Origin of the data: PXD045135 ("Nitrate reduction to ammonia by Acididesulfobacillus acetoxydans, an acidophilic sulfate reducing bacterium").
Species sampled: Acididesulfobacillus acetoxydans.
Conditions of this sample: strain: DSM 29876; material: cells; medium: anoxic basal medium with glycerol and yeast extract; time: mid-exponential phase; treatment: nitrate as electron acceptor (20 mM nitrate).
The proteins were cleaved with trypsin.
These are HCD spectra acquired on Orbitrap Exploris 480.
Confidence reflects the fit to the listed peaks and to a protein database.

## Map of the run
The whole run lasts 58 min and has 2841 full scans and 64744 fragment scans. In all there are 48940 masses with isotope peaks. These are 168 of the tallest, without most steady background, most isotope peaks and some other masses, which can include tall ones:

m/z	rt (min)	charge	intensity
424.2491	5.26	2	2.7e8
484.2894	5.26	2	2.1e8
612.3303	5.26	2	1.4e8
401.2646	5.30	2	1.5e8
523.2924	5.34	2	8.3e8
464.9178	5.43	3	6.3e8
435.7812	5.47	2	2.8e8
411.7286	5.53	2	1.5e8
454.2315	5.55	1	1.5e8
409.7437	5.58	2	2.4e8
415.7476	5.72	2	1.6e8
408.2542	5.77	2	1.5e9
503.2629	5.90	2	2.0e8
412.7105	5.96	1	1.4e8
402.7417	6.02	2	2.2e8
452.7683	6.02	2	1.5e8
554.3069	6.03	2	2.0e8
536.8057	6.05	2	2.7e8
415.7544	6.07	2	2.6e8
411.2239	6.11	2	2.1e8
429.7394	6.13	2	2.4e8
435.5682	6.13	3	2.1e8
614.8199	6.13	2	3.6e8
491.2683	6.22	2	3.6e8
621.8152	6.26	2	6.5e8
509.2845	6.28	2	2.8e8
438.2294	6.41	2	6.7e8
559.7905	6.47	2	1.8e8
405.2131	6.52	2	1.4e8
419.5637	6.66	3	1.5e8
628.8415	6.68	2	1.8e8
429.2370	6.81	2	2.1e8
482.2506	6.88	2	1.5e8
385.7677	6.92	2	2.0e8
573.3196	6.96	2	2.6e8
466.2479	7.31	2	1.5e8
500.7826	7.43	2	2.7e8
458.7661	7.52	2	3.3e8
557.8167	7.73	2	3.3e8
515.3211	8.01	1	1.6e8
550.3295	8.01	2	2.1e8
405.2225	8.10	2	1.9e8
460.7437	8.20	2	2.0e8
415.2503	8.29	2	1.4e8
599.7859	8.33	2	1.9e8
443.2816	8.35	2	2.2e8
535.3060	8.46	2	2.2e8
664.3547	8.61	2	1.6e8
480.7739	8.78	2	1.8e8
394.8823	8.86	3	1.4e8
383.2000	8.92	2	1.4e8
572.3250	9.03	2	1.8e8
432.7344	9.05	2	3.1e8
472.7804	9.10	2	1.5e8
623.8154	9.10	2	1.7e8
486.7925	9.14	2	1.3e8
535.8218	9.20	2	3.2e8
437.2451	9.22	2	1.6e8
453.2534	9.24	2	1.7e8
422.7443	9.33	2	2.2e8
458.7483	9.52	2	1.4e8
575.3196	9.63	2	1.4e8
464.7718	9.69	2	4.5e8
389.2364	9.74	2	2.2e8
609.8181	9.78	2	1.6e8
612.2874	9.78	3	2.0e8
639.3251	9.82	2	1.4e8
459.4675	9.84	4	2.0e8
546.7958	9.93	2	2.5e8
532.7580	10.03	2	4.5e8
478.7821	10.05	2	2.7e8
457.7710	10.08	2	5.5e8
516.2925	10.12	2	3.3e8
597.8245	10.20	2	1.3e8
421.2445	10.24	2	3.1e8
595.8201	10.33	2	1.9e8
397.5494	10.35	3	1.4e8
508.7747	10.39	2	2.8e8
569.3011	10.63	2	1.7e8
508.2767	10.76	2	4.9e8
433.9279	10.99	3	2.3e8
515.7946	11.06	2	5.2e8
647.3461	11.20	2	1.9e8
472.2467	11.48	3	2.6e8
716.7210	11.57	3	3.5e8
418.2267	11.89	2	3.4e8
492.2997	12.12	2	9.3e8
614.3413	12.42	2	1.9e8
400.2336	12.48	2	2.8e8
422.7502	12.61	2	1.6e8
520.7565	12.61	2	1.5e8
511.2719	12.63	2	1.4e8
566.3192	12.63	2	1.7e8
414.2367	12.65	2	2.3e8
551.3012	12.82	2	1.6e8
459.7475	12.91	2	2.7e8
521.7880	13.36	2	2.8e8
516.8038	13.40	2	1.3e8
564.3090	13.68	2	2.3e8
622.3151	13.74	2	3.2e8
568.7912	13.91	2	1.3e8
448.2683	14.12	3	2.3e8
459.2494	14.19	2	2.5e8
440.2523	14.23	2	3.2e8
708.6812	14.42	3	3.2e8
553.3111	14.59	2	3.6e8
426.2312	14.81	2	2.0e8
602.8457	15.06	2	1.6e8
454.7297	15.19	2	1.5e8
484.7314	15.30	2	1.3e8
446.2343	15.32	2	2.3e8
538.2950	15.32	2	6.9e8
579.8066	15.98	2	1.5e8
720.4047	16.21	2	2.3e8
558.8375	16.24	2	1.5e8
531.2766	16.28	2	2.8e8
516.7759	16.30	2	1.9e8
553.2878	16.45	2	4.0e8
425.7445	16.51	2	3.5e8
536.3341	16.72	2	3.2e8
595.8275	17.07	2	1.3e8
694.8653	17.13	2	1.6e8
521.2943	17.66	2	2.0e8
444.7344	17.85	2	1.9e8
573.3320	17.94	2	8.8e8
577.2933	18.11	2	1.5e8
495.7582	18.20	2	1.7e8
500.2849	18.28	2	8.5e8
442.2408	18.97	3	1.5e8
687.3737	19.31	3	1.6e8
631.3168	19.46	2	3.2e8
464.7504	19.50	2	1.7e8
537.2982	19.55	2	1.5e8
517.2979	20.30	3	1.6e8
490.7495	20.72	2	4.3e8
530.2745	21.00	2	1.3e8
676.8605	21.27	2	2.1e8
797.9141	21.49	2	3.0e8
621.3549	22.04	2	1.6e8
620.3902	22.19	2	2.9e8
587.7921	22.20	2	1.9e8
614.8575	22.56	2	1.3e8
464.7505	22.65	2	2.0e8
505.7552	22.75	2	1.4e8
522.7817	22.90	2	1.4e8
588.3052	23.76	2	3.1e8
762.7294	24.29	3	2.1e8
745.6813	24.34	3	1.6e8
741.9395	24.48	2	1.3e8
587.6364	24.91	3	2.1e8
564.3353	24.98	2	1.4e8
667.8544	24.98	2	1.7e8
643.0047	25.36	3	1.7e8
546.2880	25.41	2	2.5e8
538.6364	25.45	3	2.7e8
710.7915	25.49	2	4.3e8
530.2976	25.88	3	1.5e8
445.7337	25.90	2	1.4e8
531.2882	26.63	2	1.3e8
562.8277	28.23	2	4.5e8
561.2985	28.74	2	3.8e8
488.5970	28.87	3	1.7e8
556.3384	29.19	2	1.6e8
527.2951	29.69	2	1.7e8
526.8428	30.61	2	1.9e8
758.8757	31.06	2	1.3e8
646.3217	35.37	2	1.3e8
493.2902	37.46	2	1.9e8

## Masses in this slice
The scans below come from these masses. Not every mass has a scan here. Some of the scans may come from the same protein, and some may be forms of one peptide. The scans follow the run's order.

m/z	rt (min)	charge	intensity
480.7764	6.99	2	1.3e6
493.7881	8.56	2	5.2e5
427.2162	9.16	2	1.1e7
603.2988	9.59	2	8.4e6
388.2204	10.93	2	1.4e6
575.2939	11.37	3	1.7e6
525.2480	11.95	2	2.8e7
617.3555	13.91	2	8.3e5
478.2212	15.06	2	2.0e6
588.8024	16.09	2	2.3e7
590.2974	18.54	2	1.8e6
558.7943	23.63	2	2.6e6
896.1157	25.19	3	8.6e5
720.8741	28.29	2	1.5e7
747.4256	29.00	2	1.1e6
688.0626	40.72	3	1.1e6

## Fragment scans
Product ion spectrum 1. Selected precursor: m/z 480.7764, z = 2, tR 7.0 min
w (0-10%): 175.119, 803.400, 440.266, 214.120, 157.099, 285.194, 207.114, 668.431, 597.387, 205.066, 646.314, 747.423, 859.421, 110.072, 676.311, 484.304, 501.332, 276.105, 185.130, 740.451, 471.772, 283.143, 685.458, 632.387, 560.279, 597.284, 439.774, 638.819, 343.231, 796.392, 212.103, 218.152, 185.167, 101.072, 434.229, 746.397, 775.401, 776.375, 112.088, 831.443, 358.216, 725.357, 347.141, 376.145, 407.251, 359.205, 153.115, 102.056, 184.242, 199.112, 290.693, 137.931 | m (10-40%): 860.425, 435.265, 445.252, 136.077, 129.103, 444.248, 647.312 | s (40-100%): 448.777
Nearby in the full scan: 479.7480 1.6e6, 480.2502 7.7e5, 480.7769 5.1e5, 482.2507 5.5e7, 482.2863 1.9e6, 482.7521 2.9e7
Peak annotations: 175.119 = y1, 501.332 = y4, 685.458 = y6, 343.231 = y6²⁺, 205.066 = b2, 276.105 = b3, 347.141 = b4, 484.304 = y4-NH3, 597.387 = y5-NH3, 668.431 = y6-NH3, 212.103 = b3-CH4SO, 283.143 = b4-CH4SO, 448.777 = prec-CH4SO²⁺, 471.772 = prec-H2O²⁺, 112.088 = R-NH3 immonium
Match: M[Oxidation]GAAIIGRR, probability 90%
Source protein: 3-phosphoshikimate 1-carboxyvinyltransferase (aroA, A0A8S0W8S4)
Another precursor seems to contribute: VGGVSDPEAK [z=2] - 157.099 = b2, 214.120 = b3, 218.152 = y2, 444.248 = y4, 646.314 = y6, 859.421 = y9

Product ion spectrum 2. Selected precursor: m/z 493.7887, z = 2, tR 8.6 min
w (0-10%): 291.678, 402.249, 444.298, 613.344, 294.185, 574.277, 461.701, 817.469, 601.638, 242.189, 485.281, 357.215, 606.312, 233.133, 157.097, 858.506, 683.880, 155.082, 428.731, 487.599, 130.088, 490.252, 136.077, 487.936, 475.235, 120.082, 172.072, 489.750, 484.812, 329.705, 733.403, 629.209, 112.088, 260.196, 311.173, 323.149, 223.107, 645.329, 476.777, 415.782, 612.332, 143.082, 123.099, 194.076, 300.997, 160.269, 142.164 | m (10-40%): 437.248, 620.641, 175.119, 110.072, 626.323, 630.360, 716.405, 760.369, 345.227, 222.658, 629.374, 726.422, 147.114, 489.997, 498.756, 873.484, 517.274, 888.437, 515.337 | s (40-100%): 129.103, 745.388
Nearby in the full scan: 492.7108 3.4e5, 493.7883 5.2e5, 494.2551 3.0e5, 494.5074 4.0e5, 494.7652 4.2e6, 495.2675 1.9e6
Peak annotations: 175.119 = y1, 402.249 = y3, 517.274 = y4, 630.360 = y5, 745.388 = y6, 873.484 = y7, 437.248 = y7²⁺, 242.189 = b2, 357.215 = b3, 428.731 = y7-NH3²⁺, 112.088 = R-NH3 immonium
Match: IKDIDVQR, probability 99%
Source protein: Integrase (DEACI_0398, A0A8S0Y1V0)
Another precursor seems to contribute: GNTSNAVGLR [z=2] - 172.072 = b2, 345.227 = y3, 444.298 = y4, 629.374 = y6, 716.405 = y7

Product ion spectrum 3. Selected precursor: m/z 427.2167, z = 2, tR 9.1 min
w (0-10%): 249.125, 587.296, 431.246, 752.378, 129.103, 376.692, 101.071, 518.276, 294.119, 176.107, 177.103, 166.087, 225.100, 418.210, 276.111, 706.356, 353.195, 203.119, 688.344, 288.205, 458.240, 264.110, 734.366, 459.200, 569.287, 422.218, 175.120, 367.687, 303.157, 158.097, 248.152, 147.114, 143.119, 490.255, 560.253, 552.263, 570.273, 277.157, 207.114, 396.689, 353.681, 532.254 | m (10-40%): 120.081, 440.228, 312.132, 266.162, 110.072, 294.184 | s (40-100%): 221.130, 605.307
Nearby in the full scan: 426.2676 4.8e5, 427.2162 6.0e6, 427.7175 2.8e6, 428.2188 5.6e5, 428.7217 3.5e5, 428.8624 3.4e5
Peak annotations: 166.087 = y1, 294.184 = y2, 431.246 = y3, 518.276 = y4, 605.307 = y5, 303.157 = y5²⁺, 752.378 = y6, 376.692 = y6²⁺, 249.125 = b2, 560.253 = b5, 688.344 = b6, 277.157 = y2-NH3, 587.296 = y5-H2O, 734.366 = y6-H2O, 367.687 = y6-H2O²⁺, 221.130 = a2, 532.254 = a5, 418.210 = prec-H2O²⁺, 225.100 = internal SH, 266.162 = internal HK, 294.119 = internal SSH-H2O, 312.132 = internal SSH, 353.195 = internal SHK, 440.228 = internal SSHK, 459.200 = internal FSSH, 110.072 = H immonium, 120.081 = F immonium
Match: TFSSHKF, probability 99%
Source protein: Methyltransferase domain protein (DEACI_2035, A0A8S0VXR8)

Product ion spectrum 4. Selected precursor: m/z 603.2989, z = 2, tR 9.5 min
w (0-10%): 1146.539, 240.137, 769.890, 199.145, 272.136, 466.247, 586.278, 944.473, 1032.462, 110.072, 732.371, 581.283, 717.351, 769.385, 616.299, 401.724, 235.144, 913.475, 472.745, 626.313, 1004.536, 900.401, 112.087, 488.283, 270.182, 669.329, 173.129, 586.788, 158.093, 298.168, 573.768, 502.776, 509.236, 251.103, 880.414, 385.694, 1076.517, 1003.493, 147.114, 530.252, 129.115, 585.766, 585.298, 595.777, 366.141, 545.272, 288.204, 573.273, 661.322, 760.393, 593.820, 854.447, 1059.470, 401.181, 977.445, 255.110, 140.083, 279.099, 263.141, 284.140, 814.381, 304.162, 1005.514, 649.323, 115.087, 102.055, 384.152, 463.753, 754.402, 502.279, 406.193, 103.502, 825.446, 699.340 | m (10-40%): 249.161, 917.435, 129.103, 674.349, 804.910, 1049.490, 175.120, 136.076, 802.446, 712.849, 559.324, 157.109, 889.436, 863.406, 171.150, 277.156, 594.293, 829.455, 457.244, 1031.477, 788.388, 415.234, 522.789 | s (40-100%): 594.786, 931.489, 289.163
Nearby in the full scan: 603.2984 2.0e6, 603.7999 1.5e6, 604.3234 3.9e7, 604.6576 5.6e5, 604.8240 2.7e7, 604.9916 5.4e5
Peak annotations: 175.120 = y1, 289.163 = y2, 661.322 = y6, 732.371 = y7, 863.406 = y8, 1049.490 = y9, 545.272 = b4, 616.299 = b5, 717.351 = b6, 788.388 = b7, 917.435 = b8, 1031.477 = b9, 157.109 = y1-H2O, 158.093 = y1-NH3, 272.136 = y2-NH3, 401.181 = y3-NH3, 573.273 = y5-NH3, 1032.462 = y9-NH3, 699.340 = b6-H2O, 385.694 = b7-H2O²⁺, 900.401 = b8-NH3, 129.115 = a1, 760.393 = a7, 889.436 = a8, 594.293 = prec-H2O²⁺, 594.786 = prec-NH3²⁺, 102.055 = E immonium, 112.087 = R-NH3 immonium
Match: RWMAATAENR, probability 99%
Source protein: Peptidase M42, domain 2 (DEACI_2553, A0A8S0VXG9)

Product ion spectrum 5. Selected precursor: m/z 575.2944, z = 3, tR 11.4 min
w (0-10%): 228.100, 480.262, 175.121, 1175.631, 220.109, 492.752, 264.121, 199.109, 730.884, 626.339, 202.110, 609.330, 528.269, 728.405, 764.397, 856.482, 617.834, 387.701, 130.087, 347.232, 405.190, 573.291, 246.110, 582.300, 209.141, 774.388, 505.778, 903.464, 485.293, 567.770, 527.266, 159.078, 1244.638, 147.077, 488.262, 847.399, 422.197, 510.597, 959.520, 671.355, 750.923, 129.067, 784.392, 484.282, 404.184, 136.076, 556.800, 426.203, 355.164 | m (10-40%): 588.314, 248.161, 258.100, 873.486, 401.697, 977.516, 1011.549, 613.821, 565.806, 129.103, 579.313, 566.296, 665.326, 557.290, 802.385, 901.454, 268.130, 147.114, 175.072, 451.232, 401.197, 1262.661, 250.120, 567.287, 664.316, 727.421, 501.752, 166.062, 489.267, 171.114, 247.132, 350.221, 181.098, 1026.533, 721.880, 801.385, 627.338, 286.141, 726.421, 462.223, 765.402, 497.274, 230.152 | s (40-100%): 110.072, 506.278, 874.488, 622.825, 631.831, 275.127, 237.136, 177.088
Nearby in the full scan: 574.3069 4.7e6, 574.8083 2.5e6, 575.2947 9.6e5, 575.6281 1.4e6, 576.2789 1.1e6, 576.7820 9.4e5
Peak annotations: 177.088 = y2, 264.121 = y3, 462.223 = y5, 237.136 = b2, 350.221 = b3, 977.516 = b9, 489.267 = b9²⁺, 1175.631 = b11, 588.314 = b11²⁺, 1262.661 = b12, 631.831 = b12²⁺, 730.884 = b14²⁺, 774.388 = b15²⁺, 159.078 = y2-H2O, 246.110 = y3-H2O, 959.520 = b9-H2O, 480.262 = b9-H2O²⁺, 579.313 = b11-H2O²⁺, 1244.638 = b12-H2O, 622.825 = b12-H2O²⁺, 671.355 = b13-H2O²⁺, 721.880 = b14-H2O²⁺, 765.402 = b15-H2O²⁺, 209.141 = a2, 268.130 = internal SPT-H2O, 286.141 = internal SPT, 110.072 = H immonium
Match: VHLERPSASPTSPTSSA, probability 90%
Source protein: Cell wall-active antibiotics response 4TMS YvqF (DEACI_2566, A0A8S0XC60)

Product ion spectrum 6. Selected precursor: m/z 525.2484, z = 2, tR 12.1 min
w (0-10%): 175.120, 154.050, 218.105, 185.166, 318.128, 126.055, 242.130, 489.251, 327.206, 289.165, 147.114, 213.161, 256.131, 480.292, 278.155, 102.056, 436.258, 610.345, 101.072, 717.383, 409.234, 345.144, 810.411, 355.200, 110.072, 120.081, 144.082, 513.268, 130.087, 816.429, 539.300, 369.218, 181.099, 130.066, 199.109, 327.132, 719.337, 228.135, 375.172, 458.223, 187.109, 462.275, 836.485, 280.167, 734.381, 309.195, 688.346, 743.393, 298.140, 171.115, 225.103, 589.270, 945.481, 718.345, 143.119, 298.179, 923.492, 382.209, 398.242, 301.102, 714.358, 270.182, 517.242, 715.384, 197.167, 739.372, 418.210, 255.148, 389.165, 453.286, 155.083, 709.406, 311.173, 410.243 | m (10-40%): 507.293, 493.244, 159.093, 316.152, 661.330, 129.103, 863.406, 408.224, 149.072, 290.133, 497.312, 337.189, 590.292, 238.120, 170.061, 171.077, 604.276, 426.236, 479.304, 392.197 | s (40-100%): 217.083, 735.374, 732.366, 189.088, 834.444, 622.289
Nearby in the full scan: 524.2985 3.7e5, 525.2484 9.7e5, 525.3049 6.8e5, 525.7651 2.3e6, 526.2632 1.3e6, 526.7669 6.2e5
Against scan 4, the neutral mass is about 156.10 Da lighter. Recurring here: scan 4's y1, y2, y6, y7 and y8. Shifted by that mass: scan 4's b4 to 389.165 (b3 here).
Peak annotations: 175.120 = y1, 289.165 = y2, 418.210 = y3, 489.251 = y4, 590.292 = y5, 661.330 = y6, 732.366 = y7, 863.406 = y8, 318.128 = b2, 389.165 = b3, 714.358 = y7-H2O, 290.133 = a2, 102.056 = E immonium, 159.093 = W immonium
Match: WMAATAENR, probability 99%
Source protein: Peptidase M42, domain 2 (DEACI_2553, A0A8S0VXG9)

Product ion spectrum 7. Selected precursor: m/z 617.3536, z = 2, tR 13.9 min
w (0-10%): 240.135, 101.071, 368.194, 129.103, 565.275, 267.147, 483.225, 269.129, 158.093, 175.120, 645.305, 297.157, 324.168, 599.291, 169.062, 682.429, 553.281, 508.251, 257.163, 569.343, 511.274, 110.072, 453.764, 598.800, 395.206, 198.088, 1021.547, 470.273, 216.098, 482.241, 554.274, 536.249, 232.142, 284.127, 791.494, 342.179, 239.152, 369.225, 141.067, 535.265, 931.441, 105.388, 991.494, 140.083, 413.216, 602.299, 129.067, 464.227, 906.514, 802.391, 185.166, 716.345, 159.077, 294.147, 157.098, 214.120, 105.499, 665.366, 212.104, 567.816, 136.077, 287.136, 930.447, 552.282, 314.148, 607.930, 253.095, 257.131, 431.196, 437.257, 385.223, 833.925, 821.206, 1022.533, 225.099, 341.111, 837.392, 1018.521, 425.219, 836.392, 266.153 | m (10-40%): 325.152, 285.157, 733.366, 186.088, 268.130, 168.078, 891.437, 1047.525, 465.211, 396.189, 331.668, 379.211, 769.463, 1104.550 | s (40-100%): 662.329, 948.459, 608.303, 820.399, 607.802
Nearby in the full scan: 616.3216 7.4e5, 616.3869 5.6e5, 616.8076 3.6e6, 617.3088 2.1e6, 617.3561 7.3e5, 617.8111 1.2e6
Peak annotations: 175.120 = y1, 369.225 = y3, 470.273 = y4, 569.343 = y5, 682.429 = y6, 769.463 = y7, 906.514 = y8, 453.764 = y8²⁺, 1021.547 = y9, 511.274 = y9²⁺, 567.816 = y10²⁺, 552.282 = b5, 665.366 = b6, 158.093 = y1-NH3, 185.166 = a2, 110.072 = H immonium
Match: VLDHSLVTPPR, probability 90%
Source protein: Peptidase M42, domain 2 (DEACI_2553, A0A8S0VXG9)
Another precursor seems to contribute: QGVGASAPGEFGR [z=2] - 186.088 = b2, 232.142 = y2, 285.157 = b3, 342.179 = b4, 379.211 = y3, 413.216 = b5, 508.251 = y4, 565.275 = y5, 662.329 = y6, 733.366 = y7, 820.399 = y8, 891.437 = y9, 948.459 = y10, 1047.525 = y11, 1104.550 = y12

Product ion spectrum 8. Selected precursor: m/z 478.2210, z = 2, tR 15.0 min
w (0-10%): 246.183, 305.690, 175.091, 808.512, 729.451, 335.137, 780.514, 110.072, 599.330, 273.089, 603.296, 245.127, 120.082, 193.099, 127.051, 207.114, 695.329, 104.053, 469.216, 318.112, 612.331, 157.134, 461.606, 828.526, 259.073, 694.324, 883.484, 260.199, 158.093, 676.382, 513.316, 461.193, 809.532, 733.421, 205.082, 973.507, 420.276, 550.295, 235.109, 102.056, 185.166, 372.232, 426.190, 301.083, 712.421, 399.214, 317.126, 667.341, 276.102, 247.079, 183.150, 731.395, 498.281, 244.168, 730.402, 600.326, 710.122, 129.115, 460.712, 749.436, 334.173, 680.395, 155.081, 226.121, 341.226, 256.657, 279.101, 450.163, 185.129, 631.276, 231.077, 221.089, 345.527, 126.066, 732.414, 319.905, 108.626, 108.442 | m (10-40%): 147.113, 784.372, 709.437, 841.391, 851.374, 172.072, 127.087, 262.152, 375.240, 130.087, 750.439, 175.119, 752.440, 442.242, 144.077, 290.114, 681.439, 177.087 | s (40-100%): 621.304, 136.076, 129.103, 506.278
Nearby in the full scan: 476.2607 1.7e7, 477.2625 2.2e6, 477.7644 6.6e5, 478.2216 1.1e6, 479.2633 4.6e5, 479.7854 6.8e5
Peak annotations: 175.119 = y1, 262.152 = y2, 375.240 = y3, 506.278 = y4, 621.304 = y5, 784.372 = y6, 841.391 = y7, 172.072 = b2, 335.137 = b3, 450.163 = b4, 158.093 = y1-NH3, 245.127 = y2-NH3, 603.296 = y5-H2O, 317.126 = b3-H2O, 318.112 = b3-NH3, 144.077 = a2, 469.216 = prec-H2O²⁺, 279.101 = internal YD, 104.053 = M immonium, 129.115 = R immonium, 136.076 = Y immonium
Match: NGYDMISR, probability 99%
Source protein: Methyltransferase domain protein (DEACI_2035, A0A8S0VXR8)

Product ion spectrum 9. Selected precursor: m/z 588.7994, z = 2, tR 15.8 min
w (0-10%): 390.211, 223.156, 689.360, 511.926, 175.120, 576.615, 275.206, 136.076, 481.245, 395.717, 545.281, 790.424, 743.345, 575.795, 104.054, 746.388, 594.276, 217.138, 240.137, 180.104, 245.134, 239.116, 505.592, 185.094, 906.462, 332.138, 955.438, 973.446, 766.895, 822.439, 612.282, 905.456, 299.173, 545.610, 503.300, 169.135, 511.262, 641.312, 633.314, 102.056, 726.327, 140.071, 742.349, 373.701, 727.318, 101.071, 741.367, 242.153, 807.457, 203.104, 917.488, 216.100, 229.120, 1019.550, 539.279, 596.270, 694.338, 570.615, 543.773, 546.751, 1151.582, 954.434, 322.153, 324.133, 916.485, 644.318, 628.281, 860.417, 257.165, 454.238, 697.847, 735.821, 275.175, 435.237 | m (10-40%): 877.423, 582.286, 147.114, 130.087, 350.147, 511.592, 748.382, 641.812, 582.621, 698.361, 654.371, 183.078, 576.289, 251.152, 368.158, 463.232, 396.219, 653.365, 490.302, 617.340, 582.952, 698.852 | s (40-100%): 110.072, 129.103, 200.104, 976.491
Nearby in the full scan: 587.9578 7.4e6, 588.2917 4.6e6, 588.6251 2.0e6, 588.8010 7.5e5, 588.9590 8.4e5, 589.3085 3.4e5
Peak annotations: 175.120 = y1, 390.211 = y4, 503.300 = y5, 617.340 = y6, 748.382 = y7, 877.423 = y8, 976.491 = y9, 200.104 = b2, 299.173 = b3, 543.773 = y10-H2O²⁺, 183.078 = b2-NH3, 101.071 = Q immonium, 102.056 = E immonium, 104.054 = M immonium
Match: AQVEMNLGSAR selected as M+1, probability 99%
Source protein: Cell wall-active antibiotics response 4TMS YvqF (DEACI_2566, A0A8S0XC60)

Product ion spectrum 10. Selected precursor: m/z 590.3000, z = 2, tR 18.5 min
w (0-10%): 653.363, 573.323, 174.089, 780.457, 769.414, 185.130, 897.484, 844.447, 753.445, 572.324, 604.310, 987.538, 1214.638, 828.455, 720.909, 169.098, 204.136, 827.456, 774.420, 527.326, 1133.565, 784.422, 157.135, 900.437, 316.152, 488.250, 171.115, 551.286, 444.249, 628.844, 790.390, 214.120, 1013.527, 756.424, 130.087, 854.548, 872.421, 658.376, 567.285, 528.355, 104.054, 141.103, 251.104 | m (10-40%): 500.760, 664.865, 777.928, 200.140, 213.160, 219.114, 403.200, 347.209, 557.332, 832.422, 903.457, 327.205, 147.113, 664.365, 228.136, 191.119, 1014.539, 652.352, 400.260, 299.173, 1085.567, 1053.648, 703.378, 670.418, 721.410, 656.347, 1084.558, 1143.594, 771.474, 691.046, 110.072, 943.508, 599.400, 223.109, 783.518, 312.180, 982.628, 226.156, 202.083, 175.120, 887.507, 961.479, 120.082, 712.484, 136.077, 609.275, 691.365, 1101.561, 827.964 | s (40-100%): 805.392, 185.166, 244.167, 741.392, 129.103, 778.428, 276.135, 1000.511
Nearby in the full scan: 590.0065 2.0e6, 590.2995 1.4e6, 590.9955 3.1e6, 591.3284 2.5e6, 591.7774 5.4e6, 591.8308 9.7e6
Peak annotations: 175.120 = y1, 609.275 = y5, 805.392 = y7, 403.200 = y7²⁺, 961.479 = y9, 219.114 = b2, 276.135 = b3, 741.392 = y7-CH4SO, 897.484 = y9-CH4SO, 191.119 = a2, 104.054 = M immonium, 120.082 = F immonium
Match: AFGVPVTM[Oxidation]EGR, probability 99%
Source protein: 3-phosphoshikimate 1-carboxyvinyltransferase (aroA, A0A8S0W8S4)
Another precursor seems to contribute: KSDLILTPAEVERDGK [z=3] - 147.113 = y1, 204.136 = y2, 444.249 = b4, 557.332 = b5, 604.310 = y5, 670.418 = b6, 703.378 = y6, 832.422 = y7, 903.457 = y8, 1000.511 = y9, 1101.561 = y10, 1214.638 = y11

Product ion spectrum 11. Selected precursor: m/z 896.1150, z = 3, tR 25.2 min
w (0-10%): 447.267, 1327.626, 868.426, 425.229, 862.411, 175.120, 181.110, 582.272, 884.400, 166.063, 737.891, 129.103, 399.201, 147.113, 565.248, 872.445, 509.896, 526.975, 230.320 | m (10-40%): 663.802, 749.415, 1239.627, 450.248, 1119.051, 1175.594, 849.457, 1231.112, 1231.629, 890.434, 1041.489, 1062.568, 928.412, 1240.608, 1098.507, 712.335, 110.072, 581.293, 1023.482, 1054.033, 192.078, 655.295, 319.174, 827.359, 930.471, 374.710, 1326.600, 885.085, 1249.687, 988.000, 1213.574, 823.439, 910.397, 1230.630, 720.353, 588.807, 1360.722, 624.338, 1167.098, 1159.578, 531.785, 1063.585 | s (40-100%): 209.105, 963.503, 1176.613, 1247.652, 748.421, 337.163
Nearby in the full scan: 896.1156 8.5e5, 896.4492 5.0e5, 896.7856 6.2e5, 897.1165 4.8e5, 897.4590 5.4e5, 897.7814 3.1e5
Peak annotations: 175.120 = y1, 319.174 = y3, 447.267 = y4, 748.421 = y7, 374.710 = y7²⁺, 849.457 = y8, 425.229 = y8²⁺, 963.503 = y9, 1062.568 = y10, 531.785 = y10²⁺, 1176.613 = y11, 588.807 = y11²⁺, 1247.652 = y12, 624.338 = y12²⁺, 1360.722 = y13, 737.891 = y14²⁺, 823.439 = y16²⁺, 988.000 = y19²⁺, 1119.051 = y21²⁺, 1175.594 = y22²⁺, 1239.627 = y23²⁺, 209.105 = b2, 337.163 = b3, 450.248 = b4, 581.293 = b5, 712.335 = b6, 827.359 = b7, 928.412 = b8, 1041.489 = b9, 1098.507 = b10, 1326.600 = b12, 663.802 = b12²⁺, 720.353 = b13²⁺, 862.411 = b16²⁺, 1159.578 = y11-NH3, 1230.630 = y12-NH3, 1231.112 = y23-NH3²⁺, 910.397 = b8-H2O, 1023.482 = b9-H2O, 655.295 = b12-NH3²⁺, 181.110 = a2, 890.434 = prec-NH3³⁺, 399.201 = internal IGNN, 110.072 = H immonium
Match: AHQIMMDTIGNNIANVNTPGFKGSR, probability 99%
Source protein: Flagellar hook protein FlgE (DEACI_0212, A0A8S0X137)

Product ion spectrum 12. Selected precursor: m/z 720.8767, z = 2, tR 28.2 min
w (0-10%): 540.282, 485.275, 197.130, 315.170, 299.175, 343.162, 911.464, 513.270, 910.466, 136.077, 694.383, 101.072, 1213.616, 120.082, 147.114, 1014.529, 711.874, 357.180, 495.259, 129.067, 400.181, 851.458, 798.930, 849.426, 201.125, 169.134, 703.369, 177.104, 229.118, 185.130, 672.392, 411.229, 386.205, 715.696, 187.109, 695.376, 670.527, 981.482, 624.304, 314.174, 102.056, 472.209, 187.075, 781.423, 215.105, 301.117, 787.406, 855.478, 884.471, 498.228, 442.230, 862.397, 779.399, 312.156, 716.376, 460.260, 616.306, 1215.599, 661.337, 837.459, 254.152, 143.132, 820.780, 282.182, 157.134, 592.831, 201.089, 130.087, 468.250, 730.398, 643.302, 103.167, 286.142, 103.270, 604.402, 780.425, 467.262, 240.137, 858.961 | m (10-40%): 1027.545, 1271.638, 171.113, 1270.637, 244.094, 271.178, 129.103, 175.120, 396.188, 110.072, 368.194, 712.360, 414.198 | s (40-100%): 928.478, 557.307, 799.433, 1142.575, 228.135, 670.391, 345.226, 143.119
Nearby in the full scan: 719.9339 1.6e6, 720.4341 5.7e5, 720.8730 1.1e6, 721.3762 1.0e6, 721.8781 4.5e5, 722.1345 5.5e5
Peak annotations: 175.120 = y1, 345.226 = y3, 557.307 = y5, 670.391 = y6, 799.433 = y7, 928.478 = y8, 1027.545 = y9, 1142.575 = y10, 1213.616 = y11, 1270.637 = y12, 171.113 = b2, 228.135 = b3, 299.175 = b4, 414.198 = b5, 513.270 = b6, 271.178 = y2-NH3, 540.282 = y5-NH3, 781.423 = y7-H2O, 910.466 = y8-H2O, 396.188 = b5-H2O, 495.259 = b6-H2O, 624.304 = b7-H2O, 143.119 = a2, 386.205 = a5, 485.275 = a6, 711.874 = prec-H2O²⁺, 712.360 = prec-NH3²⁺, 101.072 = internal GA-CO, 129.067 = internal GA, 187.109 = internal DV-CO, 201.125 = internal VE-CO, 215.105 = internal DV, 229.118 = internal VE, 244.094 = internal GAD, 286.142 = internal ADV, 343.162 = internal GADV, 357.180 = internal LGAD, 102.056 = E immonium, 911.464 = y8-H2O iso1, 1271.638 = y12 iso1
Match: GLGADVEELPDGLR, probability 99%
Source protein: 3-phosphoshikimate 1-carboxyvinyltransferase (aroA, A0A8S0W8S4)

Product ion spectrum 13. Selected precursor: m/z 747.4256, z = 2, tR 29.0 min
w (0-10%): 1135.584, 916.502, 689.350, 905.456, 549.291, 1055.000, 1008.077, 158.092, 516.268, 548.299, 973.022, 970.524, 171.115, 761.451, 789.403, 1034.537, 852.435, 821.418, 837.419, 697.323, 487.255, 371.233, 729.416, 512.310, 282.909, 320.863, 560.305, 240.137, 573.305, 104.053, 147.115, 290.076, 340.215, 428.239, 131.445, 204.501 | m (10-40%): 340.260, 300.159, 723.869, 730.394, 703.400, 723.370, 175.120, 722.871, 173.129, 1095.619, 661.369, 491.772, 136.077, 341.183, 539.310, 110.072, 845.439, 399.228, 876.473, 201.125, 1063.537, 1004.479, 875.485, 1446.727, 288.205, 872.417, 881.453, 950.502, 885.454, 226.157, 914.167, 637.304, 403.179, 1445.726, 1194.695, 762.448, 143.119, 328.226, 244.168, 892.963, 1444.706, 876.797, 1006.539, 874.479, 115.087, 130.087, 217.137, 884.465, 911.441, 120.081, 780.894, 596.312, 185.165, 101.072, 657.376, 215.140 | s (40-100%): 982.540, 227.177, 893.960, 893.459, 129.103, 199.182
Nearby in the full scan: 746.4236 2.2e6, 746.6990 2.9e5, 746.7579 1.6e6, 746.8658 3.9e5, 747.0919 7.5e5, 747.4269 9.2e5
Peak annotations: 175.120 = y1, 657.376 = y6, 982.540 = y9, 491.772 = y9²⁺, 1095.619 = y10, 1194.695 = y11, 300.159 = b3, 399.228 = b4, 512.310 = b5, 158.092 = y1-NH3, 539.310 = y10-H2O²⁺, 876.473 = b9-H2O, 371.233 = a4
Match: GEIVLPEVGINPTR, probability 90%
Source protein: 3-phosphoshikimate 1-carboxyvinyltransferase (aroA, A0A8S0W8S4)

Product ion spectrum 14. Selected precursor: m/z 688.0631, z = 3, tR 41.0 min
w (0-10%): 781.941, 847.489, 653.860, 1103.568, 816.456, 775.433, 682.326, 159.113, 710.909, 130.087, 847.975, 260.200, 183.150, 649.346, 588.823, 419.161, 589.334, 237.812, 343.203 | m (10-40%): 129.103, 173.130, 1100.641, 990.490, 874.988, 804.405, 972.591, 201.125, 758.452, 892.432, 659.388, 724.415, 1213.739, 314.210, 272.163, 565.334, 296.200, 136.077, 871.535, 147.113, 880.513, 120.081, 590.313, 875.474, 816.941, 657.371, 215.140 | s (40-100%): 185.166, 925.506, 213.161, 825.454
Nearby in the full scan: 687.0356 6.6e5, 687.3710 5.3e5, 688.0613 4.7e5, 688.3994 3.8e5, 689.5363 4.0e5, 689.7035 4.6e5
Peak annotations: 659.388 = y5, 758.452 = y6, 871.535 = y7, 972.591 = y8, 1100.641 = y9, 1213.739 = y10, 724.415 = y12²⁺, 781.941 = y13²⁺, 825.454 = y14²⁺, 874.988 = y15²⁺, 925.506 = y16²⁺, 213.161 = b2, 314.210 = b3, 880.513 = b16²⁺, 816.456 = y14-H2O²⁺, 816.941 = y14-NH3²⁺, 296.200 = b3-H2O, 185.166 = a2, 173.130 = internal TV-CO, 201.125 = internal TV, 215.140 = internal IT, 343.203 = internal LQT, 120.081 = F immonium
Match: VITVSDSFLQTLVDLKRQ, probability 99%
Source protein: Flagellar hook protein FlgE (DEACI_0212, A0A8S0X137)

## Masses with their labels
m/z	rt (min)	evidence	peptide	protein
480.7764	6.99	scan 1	M[Oxidation]GAAIIGRR	aroA
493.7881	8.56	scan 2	IKDIDVQR	Integrase (A0A8S0Y1V0)
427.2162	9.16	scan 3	TFSSHKF	Methyltransferase domain protein (A0A8S0VXR8)
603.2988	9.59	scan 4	RWMAATAENR	Peptidase M42, domain 2 (A0A8S0VXG9)
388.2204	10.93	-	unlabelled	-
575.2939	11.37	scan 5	VHLERPSASPTSPTSSA	Cell wall-active antibiotics response 4TMS YvqF (A0A8S0XC60)
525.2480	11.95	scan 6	WMAATAENR	Peptidase M42, domain 2 (A0A8S0VXG9)
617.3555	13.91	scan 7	VLDHSLVTPPR	Peptidase M42, domain 2 (A0A8S0VXG9)
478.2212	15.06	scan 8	NGYDMISR	Methyltransferase domain protein (A0A8S0VXR8)
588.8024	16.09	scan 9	AQVEMNLGSAR selected as M+1	Cell wall-active antibiotics response 4TMS YvqF (A0A8S0XC60)
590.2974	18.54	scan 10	AFGVPVTM[Oxidation]EGR	aroA
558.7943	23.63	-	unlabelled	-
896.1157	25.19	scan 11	AHQIMMDTIGNNIANVNTPGFKGSR	Flagellar hook protein FlgE (A0A8S0X137)
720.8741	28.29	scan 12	GLGADVEELPDGLR	aroA
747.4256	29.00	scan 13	GEIVLPEVGINPTR	aroA
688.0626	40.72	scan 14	VITVSDSFLQTLVDLKRQ	Flagellar hook protein FlgE (A0A8S0X137)

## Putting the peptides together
- Scans 1, 10, 12 and 13: 4 peptides of 3-phosphoshikimate 1-carboxyvinyltransferase (aroA, A0A8S0W8S4). These scans cover residues 134-142, 203-213, 250-263 and 356-369 of its 429 residues.
- Scans 3 and 8: 2 peptides of Methyltransferase domain protein (DEACI_2035, A0A8S0VXR8). These scans cover residues 192-206 of its 206 residues.
- Scans 4, 6 and 7: 3 peptides of Peptidase M42, domain 2 (DEACI_2553, A0A8S0VXG9). These scans cover residues 254-264 and 267-276 of its 343 residues.
- Scans 5 and 9: 2 peptides of Cell wall-active antibiotics response 4TMS YvqF (DEACI_2566, A0A8S0XC60). These scans cover residues 114-124 and 302-318 of its 327 residues.
- Scans 11 and 14: 2 peptides of Flagellar hook protein FlgE (DEACI_0212, A0A8S0X137). These scans cover residues 14-38 and 412-429 of its 429 residues.